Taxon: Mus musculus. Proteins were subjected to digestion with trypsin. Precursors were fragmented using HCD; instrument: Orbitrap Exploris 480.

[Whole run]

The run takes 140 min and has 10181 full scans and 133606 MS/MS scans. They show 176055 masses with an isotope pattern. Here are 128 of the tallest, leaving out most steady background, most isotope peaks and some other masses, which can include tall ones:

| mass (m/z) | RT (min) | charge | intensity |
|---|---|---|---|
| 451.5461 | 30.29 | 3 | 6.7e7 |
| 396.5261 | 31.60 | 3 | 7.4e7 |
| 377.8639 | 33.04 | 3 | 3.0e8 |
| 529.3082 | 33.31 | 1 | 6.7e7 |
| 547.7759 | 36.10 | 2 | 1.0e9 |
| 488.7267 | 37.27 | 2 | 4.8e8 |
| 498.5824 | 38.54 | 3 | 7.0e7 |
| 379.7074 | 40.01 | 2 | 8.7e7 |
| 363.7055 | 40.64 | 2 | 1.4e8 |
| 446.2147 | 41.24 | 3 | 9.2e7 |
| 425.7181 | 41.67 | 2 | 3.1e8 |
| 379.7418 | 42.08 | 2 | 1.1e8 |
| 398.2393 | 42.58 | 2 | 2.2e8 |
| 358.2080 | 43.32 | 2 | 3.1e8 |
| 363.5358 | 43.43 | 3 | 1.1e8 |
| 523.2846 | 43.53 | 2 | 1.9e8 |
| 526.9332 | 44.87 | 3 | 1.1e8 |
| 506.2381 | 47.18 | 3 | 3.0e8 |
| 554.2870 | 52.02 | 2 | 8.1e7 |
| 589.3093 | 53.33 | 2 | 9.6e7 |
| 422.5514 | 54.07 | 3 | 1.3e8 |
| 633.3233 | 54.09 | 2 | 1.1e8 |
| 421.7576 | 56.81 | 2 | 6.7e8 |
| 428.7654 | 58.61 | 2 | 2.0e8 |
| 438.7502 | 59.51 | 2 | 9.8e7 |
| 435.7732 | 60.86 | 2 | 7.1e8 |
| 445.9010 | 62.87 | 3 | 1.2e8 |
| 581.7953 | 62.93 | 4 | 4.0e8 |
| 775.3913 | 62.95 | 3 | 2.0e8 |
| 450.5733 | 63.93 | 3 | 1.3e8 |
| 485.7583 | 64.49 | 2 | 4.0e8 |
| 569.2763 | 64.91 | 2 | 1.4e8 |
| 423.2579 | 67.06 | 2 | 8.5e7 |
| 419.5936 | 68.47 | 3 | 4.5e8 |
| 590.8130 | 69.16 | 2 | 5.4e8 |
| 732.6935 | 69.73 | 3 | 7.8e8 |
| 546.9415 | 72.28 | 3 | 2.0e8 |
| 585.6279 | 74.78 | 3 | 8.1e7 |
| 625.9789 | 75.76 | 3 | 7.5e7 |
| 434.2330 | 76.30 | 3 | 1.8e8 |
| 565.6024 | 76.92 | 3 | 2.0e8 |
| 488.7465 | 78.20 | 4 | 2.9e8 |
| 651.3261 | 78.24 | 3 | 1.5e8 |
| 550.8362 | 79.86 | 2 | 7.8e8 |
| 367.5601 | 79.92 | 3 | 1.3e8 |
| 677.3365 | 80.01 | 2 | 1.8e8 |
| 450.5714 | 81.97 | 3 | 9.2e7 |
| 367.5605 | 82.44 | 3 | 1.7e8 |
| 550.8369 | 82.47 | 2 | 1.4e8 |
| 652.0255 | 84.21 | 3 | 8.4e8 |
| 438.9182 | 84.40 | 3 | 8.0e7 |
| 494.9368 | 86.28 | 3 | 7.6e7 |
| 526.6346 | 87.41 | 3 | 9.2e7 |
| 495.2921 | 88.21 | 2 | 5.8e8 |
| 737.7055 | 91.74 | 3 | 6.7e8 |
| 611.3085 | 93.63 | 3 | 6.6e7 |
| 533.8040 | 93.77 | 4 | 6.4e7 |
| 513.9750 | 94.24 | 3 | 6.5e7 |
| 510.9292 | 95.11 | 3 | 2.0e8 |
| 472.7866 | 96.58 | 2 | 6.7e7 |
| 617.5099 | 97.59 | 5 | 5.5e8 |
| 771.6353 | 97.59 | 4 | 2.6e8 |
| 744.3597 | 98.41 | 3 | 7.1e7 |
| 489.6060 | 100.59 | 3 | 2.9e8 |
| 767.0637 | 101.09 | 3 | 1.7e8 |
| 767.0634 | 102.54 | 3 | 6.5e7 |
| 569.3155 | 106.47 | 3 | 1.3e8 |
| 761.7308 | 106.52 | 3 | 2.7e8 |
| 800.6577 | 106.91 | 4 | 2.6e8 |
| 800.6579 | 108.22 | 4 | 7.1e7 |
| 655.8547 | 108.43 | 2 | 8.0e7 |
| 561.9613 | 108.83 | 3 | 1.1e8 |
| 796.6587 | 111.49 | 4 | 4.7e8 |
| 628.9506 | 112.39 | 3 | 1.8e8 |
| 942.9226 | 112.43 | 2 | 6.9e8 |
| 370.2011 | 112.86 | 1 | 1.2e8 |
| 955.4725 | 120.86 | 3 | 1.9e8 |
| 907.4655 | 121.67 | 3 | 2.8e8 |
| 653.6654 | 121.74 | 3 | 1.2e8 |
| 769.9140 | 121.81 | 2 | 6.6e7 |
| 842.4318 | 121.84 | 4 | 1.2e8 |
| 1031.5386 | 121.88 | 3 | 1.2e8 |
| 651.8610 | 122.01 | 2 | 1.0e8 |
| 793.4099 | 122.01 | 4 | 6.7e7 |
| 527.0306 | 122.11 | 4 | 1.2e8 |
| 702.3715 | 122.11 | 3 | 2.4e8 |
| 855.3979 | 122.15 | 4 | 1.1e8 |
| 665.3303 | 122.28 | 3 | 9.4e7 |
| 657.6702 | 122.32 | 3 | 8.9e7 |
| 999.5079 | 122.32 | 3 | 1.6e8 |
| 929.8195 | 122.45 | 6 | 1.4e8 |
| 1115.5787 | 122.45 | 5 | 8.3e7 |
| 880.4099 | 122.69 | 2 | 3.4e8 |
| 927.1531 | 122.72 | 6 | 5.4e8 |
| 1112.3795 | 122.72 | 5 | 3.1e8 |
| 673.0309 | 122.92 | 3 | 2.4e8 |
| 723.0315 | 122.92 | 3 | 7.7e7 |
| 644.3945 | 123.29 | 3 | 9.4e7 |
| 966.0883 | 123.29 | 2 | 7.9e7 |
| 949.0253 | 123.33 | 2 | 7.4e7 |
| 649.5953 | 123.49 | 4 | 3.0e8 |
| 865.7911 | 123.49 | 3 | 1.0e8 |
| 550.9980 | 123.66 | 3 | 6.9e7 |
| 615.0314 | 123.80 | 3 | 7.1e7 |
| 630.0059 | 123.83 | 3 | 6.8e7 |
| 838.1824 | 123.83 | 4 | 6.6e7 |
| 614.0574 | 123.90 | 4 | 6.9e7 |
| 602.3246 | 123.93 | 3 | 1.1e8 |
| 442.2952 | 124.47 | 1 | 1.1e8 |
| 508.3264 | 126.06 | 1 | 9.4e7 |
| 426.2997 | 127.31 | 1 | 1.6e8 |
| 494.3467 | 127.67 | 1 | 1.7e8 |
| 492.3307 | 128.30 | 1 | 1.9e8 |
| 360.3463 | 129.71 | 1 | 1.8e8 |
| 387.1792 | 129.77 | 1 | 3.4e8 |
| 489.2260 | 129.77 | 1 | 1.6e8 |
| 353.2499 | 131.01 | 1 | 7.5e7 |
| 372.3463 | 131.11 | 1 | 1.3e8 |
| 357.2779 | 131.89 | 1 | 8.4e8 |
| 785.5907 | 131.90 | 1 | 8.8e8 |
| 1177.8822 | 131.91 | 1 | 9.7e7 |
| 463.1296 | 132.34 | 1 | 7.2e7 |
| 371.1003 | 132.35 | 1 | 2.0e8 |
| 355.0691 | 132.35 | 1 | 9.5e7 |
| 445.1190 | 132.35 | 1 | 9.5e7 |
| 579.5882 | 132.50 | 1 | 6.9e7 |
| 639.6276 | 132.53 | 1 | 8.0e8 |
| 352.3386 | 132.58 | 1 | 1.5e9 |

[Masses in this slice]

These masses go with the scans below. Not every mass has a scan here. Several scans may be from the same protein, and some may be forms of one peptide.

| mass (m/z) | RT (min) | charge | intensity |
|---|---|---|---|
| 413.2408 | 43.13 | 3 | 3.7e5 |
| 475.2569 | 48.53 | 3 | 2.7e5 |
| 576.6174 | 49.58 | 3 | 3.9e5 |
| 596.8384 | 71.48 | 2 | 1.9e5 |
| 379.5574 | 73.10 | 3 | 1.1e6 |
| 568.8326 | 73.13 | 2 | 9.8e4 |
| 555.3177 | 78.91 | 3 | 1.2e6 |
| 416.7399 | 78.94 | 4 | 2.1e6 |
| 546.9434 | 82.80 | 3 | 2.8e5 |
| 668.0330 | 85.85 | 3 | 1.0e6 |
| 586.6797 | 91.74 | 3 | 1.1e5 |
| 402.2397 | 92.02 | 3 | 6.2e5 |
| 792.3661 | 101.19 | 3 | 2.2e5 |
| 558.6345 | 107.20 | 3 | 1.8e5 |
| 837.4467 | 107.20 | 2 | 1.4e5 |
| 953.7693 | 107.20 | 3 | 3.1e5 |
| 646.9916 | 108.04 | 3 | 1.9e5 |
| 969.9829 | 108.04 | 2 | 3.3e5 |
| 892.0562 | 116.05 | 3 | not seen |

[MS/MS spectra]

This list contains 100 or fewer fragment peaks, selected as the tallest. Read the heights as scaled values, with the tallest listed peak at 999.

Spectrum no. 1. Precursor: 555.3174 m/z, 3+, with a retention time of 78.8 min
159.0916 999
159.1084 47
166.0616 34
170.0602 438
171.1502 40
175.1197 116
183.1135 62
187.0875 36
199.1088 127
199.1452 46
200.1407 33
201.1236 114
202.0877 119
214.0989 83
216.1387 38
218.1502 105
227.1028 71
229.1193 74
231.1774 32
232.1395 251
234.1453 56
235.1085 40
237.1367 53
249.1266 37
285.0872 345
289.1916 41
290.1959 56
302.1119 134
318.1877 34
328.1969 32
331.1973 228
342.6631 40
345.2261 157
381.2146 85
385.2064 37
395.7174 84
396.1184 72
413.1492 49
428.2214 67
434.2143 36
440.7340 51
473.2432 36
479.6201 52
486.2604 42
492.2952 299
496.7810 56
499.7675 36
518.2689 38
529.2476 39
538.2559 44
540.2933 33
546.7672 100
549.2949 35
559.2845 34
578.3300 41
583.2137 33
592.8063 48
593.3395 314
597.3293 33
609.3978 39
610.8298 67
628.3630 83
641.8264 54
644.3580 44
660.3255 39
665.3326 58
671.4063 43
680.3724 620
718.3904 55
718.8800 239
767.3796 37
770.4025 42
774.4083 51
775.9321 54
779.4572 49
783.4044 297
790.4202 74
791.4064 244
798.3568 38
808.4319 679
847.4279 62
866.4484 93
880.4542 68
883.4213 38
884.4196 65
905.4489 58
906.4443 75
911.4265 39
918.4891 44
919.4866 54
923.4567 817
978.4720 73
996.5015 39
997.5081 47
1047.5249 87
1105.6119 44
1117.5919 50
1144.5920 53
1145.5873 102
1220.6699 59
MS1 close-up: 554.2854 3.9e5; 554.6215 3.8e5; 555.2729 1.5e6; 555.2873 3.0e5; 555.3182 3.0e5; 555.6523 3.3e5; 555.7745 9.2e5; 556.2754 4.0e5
Peptide: LDSGKELHINLIPSK
Est. probability: 0.90
Source protein: Heat shock protein HSP 90-alpha (Hsp90aa1, P07901)
Ion assignments:
y2: 234.1453
y3: 331.1973
y6: 671.4063
y14++: 775.9321
b2: 229.1193
b8: 880.4542
b8++: 440.7340
b11: 1220.6699
b11++: 610.8298
a2: 201.1236
Probable second peptide in the scan: WDQSTFIGR/2 at m/z 555.27, with y1 175.1197, y2 232.1395, b2 302.1119, y3 345.2261, y4 492.2952, y5 593.3395, y6 680.3724, y7 808.4319, y8 923.4567

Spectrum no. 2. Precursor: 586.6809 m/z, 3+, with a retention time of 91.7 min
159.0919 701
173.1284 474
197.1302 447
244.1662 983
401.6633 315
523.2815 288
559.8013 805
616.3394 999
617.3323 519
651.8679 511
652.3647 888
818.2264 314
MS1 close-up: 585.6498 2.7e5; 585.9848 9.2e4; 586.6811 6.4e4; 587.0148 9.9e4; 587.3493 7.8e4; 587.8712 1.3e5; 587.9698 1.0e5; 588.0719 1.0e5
Peptide: HEVLSRDPALLAVIPK
Est. probability: 0.90
Source protein: Exportin-5 (Xpo5, Q924C1)
Ion assignments:
y2: 244.1662
b10++: 559.8013
b11++: 616.3394
b12++: 651.8679

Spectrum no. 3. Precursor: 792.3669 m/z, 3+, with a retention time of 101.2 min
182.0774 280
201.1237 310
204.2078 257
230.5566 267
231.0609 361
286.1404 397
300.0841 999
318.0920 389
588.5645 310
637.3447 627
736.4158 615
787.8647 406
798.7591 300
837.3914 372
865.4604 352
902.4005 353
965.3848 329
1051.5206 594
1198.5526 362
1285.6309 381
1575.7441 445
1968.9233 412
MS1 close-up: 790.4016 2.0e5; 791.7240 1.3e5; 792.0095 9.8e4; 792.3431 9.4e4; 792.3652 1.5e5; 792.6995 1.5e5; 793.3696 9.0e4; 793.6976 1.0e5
Peptide: DDSVGVEVSSDSFWEVGNYKR
Est. probability: 0.90
Source protein: Protein kinase C and casein kinase substrate in neurons protein 2 (Pacsin2, Q9WVE8)
Ion assignments:
y5: 637.3447
y6: 736.4158
y7: 865.4604
y8: 1051.5206
y10: 1285.6309
y13++: 787.8647
y14++: 837.3914
b2: 231.0609
b3: 318.0920
b3-H2O: 300.0841
internal GVE: 286.1404

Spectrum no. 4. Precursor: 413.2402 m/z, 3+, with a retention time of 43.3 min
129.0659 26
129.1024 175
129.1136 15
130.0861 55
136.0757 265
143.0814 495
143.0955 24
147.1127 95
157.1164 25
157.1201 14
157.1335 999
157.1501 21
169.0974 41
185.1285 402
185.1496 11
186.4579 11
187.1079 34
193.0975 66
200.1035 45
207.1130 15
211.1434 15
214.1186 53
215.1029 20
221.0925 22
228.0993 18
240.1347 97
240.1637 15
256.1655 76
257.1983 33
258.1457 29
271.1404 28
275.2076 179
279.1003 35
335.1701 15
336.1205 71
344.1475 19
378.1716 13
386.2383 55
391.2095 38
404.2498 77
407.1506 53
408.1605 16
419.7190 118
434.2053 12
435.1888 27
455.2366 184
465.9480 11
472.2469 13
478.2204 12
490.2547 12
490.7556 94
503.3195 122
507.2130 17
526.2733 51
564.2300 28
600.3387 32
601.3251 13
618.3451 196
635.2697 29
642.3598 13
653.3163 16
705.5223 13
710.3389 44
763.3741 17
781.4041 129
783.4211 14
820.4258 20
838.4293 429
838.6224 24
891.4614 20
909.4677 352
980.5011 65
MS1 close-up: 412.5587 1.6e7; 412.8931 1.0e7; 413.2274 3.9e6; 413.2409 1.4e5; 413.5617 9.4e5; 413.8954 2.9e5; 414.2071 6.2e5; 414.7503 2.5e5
Peptide: not identified

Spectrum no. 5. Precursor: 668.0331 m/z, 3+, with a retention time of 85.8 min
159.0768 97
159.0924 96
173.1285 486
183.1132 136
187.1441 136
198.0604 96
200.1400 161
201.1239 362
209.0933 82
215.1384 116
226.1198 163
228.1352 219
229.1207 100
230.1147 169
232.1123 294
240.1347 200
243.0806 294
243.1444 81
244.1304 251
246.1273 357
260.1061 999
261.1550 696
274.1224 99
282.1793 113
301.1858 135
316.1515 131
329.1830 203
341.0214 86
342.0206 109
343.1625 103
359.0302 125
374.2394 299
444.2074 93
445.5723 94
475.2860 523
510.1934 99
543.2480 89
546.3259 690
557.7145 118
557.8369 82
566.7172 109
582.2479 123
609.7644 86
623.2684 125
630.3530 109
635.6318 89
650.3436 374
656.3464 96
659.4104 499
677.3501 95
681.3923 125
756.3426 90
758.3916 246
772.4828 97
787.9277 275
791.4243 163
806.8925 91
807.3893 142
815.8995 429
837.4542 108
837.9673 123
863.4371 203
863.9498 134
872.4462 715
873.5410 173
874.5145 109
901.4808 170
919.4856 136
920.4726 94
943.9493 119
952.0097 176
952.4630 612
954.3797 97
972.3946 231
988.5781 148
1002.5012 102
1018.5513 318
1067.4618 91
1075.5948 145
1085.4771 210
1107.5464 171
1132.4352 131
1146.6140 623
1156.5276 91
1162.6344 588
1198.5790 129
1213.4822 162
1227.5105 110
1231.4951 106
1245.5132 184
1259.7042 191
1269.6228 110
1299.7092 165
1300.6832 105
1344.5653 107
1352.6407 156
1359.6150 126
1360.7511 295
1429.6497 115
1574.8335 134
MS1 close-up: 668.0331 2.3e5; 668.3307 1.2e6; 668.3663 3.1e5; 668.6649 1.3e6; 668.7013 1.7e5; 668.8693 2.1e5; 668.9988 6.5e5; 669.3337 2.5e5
Peptide: VTGAVDVTLGAVQNSVDKTK
Est. probability: 0.99
Source protein: Perilipin-3 (Plin3, Q9DBG5)
Ion assignments:
y7: 791.4243
y8: 919.4856
y9: 1018.5513
y11: 1146.6140
y12: 1259.7042
y12++: 630.3530
y13: 1360.7511
y15: 1574.8335
y15++: 787.9277
y16++: 837.4542
y18++: 901.4808
y19++: 952.0097
b2: 201.1239
b4: 329.1830
b2-H2O: 183.1132
b3-H2O: 240.1347
a2: 173.1285
a4: 301.1858
internal GAV: 228.1352
internal TGA: 230.1147
internal DVT: 316.1515
internal GAVD: 343.1625

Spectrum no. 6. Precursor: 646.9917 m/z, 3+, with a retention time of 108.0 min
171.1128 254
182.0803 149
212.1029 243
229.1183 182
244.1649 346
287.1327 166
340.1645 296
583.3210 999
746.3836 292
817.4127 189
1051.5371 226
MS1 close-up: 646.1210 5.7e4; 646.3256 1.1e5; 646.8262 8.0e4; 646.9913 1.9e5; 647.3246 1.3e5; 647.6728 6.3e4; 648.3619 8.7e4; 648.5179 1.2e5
Peptide: GLVEFQDVSFAYPNQPK
Est. probability: 0.90
Source protein: Antigen peptide transporter 1 (Tap1, P21958)
Ion assignments:
y2: 244.1649
y5: 583.3210
y6: 746.3836
y7: 817.4127
y9: 1051.5371
b2: 171.1128
internal PN: 212.1029
internal VE: 229.1183
internal PNQ: 340.1645

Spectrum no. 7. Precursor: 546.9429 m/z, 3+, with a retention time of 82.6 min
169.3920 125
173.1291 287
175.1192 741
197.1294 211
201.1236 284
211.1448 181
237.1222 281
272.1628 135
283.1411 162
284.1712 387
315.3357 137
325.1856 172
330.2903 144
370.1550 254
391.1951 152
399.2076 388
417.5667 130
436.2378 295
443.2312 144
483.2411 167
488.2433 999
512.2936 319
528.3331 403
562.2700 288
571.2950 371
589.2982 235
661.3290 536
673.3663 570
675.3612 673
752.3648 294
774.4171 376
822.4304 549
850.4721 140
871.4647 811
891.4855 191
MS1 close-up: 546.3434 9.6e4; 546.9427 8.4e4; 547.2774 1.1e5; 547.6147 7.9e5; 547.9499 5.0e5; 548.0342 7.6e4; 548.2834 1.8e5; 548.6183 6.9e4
Peptide: MTHLPELDTLPSER
Est. probability: 0.75
Source protein: SEC24 homolog B, COPII coat complex component (Sec24b, Q80ZX0), if the peptide is right
Ion assignments:
y1: 175.1192
y3: 391.1951
y4: 488.2433
b3: 370.1550
b4: 483.2411
b7: 822.4304

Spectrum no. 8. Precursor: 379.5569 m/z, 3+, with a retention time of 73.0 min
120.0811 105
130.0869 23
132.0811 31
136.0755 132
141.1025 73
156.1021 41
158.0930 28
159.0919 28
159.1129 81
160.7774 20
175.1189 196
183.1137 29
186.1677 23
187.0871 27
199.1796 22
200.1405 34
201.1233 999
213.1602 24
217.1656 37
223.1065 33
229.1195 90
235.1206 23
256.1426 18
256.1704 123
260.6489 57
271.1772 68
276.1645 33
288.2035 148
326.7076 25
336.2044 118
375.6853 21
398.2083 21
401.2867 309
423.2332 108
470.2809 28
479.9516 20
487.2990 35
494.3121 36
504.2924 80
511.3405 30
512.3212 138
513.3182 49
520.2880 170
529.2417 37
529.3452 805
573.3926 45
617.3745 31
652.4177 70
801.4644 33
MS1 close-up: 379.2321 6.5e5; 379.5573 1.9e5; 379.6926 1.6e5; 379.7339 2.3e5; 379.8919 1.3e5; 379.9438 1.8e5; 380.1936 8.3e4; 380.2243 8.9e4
Peptide: VVHPALPFTR
Est. probability: 0.99
Source protein: B-cell linker protein (Blnk, Q9QUN3)
Ion assignments:
y1: 175.1189
y2: 276.1645
y3: 423.2332
y4: 520.2880
y4++: 260.6489
y7: 801.4644
b3: 336.2044
b5: 504.2924
b6: 617.3745
y1-NH3: 158.0930
imm. F: 120.0811

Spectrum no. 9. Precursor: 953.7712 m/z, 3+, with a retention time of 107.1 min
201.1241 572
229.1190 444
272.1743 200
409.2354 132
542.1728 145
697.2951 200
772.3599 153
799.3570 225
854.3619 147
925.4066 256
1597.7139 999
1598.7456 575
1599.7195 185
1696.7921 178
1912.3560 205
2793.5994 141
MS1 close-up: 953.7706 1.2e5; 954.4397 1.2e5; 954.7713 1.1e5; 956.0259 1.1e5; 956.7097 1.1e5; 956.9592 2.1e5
Peptide: DLLEDEADYVVPVEDNDENYIHPR
Est. probability: 0.60
Source protein: B-cell linker protein (Blnk, Q9QUN3), if the peptide is right
Ion assignments:
y2: 272.1743
y3: 409.2354
y13: 1597.7139
y13++: 799.3570
y14: 1696.7921
b2: 229.1190
b6-H2O: 697.2951
a2: 201.1241

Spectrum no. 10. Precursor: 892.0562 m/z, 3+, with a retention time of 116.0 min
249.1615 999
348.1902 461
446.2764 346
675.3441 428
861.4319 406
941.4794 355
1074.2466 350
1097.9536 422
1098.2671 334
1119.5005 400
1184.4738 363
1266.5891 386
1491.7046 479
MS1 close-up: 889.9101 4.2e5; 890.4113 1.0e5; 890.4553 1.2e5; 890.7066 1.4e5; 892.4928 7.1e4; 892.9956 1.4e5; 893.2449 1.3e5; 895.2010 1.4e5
Peptide: ANHGPGMAM(ox)NWPQFEEWSADLNR
Est. probability: 0.35
Alternatives: ANHGPGM(ox)AMNWPQFEEWSADLNR (0.25)
Source protein: Protein kinase C and casein kinase substrate in neurons protein 2 (Pacsin2, Q9WVE8), if the peptide is right
Ion assignments (best match):
y6: 675.3441
y7: 861.4319
y10: 1266.5891
y12: 1491.7046

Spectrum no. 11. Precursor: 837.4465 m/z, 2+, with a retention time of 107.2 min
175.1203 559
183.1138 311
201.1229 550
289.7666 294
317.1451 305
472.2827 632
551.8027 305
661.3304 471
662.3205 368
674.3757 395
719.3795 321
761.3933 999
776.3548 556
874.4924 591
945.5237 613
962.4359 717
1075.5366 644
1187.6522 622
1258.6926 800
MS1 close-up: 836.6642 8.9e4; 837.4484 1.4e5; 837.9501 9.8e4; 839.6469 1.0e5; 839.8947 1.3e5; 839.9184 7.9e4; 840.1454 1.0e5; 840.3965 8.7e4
Peptide: STQVALEALSAMPTVR
Est. probability: 0.99
Source protein: Antigen peptide transporter 1 (Tap1, P21958)
Ion assignments:
y1: 175.1203
y4: 472.2827
y6: 674.3757
y7: 761.3933
y8: 874.4924
y9: 945.5237
y11: 1187.6522
y12: 1258.6926
b3: 317.1451
internal LS-H2O: 183.1138
internal LS: 201.1229

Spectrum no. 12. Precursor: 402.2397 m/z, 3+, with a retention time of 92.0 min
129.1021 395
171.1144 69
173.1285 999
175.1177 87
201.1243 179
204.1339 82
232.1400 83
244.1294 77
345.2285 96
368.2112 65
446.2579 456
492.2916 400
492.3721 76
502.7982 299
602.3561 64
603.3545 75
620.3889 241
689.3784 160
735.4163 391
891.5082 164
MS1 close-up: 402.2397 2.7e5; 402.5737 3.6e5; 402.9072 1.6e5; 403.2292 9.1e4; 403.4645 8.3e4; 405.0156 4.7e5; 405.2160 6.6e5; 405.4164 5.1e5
Peptide: SLIGVDKFLGR
Est. probability: 0.99
Source protein: Rab11 family-interacting protein 5 (Rab11fip5, Q8R361)
Ion assignments:
y1: 175.1177
y2: 232.1400
y3: 345.2285
y4: 492.2916
y5: 620.3889
y6: 735.4163
y6++: 368.2112
y8: 891.5082
y8++: 446.2579
y9++: 502.7982
b2: 201.1243
y5-NH3: 603.3545
a2: 173.1285
internal IG: 171.1144
internal DK: 244.1294

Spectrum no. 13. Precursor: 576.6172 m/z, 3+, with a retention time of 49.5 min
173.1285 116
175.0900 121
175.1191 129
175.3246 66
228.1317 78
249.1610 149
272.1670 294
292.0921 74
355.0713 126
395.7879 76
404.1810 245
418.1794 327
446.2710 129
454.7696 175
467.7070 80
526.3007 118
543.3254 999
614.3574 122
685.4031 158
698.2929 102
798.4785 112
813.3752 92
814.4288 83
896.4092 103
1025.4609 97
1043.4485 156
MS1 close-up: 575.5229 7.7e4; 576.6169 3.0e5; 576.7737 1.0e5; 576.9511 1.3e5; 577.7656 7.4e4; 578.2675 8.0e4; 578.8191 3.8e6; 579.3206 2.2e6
Peptide: AMIGHTDSTEAAPGTIR
Est. probability: 0.90
Source protein: Nucleoside diphosphate kinase, mitochondrial (Nme4, Q9WV84)
Ion assignments:
y1: 175.1191
y4: 446.2710
y5: 543.3254
y5++: 272.1670
y6: 614.3574
y7: 685.4031
y8: 814.4288
b10: 1043.4485
y5-NH3: 526.3007
b9-H2O: 896.4092
a2: 175.0900

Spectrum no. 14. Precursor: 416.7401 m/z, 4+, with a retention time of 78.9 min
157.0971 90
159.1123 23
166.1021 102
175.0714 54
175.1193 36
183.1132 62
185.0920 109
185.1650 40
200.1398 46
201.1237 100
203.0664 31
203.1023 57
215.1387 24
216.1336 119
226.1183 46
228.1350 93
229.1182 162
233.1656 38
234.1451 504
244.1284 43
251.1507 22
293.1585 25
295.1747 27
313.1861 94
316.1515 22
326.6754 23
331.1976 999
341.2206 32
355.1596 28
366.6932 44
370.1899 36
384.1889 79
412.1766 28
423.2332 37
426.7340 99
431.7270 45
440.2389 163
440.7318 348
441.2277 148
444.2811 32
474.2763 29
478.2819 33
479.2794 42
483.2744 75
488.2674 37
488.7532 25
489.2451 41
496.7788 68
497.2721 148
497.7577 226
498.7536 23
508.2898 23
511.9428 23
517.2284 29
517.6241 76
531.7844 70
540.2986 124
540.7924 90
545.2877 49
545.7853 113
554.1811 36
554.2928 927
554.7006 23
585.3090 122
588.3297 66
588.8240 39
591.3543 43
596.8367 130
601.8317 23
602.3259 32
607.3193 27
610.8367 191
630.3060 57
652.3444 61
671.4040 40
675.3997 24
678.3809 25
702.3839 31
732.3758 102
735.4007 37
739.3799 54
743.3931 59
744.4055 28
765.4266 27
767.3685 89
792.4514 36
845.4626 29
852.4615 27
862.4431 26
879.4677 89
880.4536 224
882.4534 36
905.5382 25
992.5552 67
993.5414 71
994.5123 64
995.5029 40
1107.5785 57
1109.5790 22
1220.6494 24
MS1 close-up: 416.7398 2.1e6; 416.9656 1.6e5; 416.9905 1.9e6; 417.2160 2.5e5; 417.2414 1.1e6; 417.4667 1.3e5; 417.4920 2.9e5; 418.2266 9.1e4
Same neutral mass as scan 1, in a different charge state and at about the same time. Recurring here: scan 1's b2, b8, b8++, b11, b11++, y2, y3 and y6.
Peptide: LDSGKELHINLIPSK
Est. probability: 0.99
Source protein: Heat shock protein HSP 90-alpha (Hsp90aa1, P07901)
Ion assignments:
y2: 234.1451
y3: 331.1976
y3++: 166.1021
y4: 444.2811
y6: 671.4040
y13+++: 479.2794
y14+++: 517.6241
b2: 229.1182
b3: 316.1515
b6: 630.3060
b7: 743.3931
b8: 880.4536
b8++: 440.7318
b9: 993.5414
b9++: 497.2721
b10: 1107.5785
b10++: 554.2928
b11: 1220.6494
b11++: 610.8367
y2-H2O: 216.1336
y3-H2O: 313.1861
y3-H2O++: 157.0971
b4-H2O: 355.1596
b8-H2O: 862.4431
b8-H2O++: 431.7270
b9-H2O++: 488.2674
b9-NH3++: 488.7532
b10-H2O++: 545.2877
b10-NH3++: 545.7853
b11-H2O++: 601.8317
b11-NH3++: 602.3259
a2: 201.1237
a8: 852.4615
internal DS-CO: 175.0714
internal PS: 185.0920
internal IN-CO: 200.1398
internal DS: 203.0664
internal IN: 228.1350
internal LH: 251.1507
internal INL: 341.2206
internal KELH: 508.2898

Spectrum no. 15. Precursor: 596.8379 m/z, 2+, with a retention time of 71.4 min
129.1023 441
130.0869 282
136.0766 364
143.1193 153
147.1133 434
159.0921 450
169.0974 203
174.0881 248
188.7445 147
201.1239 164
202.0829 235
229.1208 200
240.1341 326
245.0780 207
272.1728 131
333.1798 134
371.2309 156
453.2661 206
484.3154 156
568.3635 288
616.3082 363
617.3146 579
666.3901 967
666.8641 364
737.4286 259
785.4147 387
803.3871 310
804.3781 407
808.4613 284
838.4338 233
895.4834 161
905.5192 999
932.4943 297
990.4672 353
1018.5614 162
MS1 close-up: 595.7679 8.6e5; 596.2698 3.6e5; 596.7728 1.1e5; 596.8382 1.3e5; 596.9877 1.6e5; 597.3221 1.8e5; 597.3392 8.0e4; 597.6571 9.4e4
Peptide: SSLPAAPSPLPR
Est. probability: 0.99
Source protein: B-cell linker protein (Blnk, Q9QUN3)
Ion assignments:
y2: 272.1728
y6: 666.3901
y7: 737.4286
y8: 808.4613
y9: 905.5192
y9++: 453.2661
b11: 1018.5614
internal PAA: 240.1341

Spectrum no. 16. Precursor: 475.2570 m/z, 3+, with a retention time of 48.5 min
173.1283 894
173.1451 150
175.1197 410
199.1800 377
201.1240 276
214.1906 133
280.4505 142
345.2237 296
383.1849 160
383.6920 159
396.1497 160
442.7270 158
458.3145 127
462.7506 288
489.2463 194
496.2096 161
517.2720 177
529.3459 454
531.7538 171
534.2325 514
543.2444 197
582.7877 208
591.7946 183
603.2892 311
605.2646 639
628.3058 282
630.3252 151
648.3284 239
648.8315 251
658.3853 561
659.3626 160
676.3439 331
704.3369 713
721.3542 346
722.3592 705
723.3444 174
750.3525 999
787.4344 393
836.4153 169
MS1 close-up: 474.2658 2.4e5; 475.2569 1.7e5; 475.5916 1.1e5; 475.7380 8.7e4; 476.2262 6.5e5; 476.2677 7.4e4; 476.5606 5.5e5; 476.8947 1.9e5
Peptide: KLEEHEEALLGR
Est. probability: 0.99
Source protein: Golgb1 protein (Golgb1, B2RWW2)
Ion assignments:
y1: 175.1197
y3: 345.2237
y4: 458.3145
y5: 529.3459
y6: 658.3853
y7: 787.4344
y8++: 462.7506
y10++: 591.7946
y11++: 648.3284
b6++: 383.6920
y10-H2O++: 582.7877
b9-NH3++: 531.7538
a2: 214.1906
internal EEH: 396.1497
y11++ 13C: 648.8315

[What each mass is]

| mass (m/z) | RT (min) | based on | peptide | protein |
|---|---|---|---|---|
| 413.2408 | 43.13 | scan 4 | not assigned | - |
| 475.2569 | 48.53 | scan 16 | KLEEHEEALLGR | Golgb1 |
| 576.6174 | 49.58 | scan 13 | AMIGHTDSTEAAPGTIR | Nme4 |
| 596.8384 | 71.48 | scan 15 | SSLPAAPSPLPR | Blnk |
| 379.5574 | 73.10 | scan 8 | VVHPALPFTR | Blnk |
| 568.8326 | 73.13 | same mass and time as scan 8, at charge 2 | VVHPALPFTR | Blnk |
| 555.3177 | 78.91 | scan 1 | LDSGKELHINLIPSK | Hsp90aa1 |
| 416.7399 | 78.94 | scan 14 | LDSGKELHINLIPSK | Hsp90aa1 |
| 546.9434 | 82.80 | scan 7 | MTHLPELDTLPSER (uncertain) | Sec24b, if the peptide is right |
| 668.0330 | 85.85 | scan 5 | VTGAVDVTLGAVQNSVDKTK | Plin3 |
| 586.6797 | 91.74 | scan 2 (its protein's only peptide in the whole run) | HEVLSRDPALLAVIPK | Xpo5 (rests on one peptide) |
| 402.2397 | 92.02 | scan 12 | SLIGVDKFLGR | Rab11fip5 |
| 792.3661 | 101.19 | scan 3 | DDSVGVEVSSDSFWEVGNYKR | Pacsin2 |
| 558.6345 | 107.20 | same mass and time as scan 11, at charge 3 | STQVALEALSAMPTVR | Tap1 |
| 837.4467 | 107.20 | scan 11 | STQVALEALSAMPTVR | Tap1 |
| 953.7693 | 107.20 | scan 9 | DLLEDEADYVVPVEDNDENYIHPR (uncertain) | Blnk, if the peptide is right |
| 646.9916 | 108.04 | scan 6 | GLVEFQDVSFAYPNQPK | Tap1 |
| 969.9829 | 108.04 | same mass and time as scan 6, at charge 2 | GLVEFQDVSFAYPNQPK | Tap1 |
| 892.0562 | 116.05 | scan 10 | ANHGPGMAM(ox)NWPQFEEWSADLNR (only a guess) | Pacsin2, if the peptide is right |

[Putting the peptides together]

- Scans 6 and 11: 2 peptides of Antigen peptide transporter 1 (Tap1, P21958). These scans cover residues 339-354 and 477-493 of its 724 residues.
- Scans 8 and 15: 2 peptides of B-cell linker protein (Blnk, Q9QUN3). These scans cover residues 107-116 and 237-248 of its 457 residues. Scan 9 may belong here too.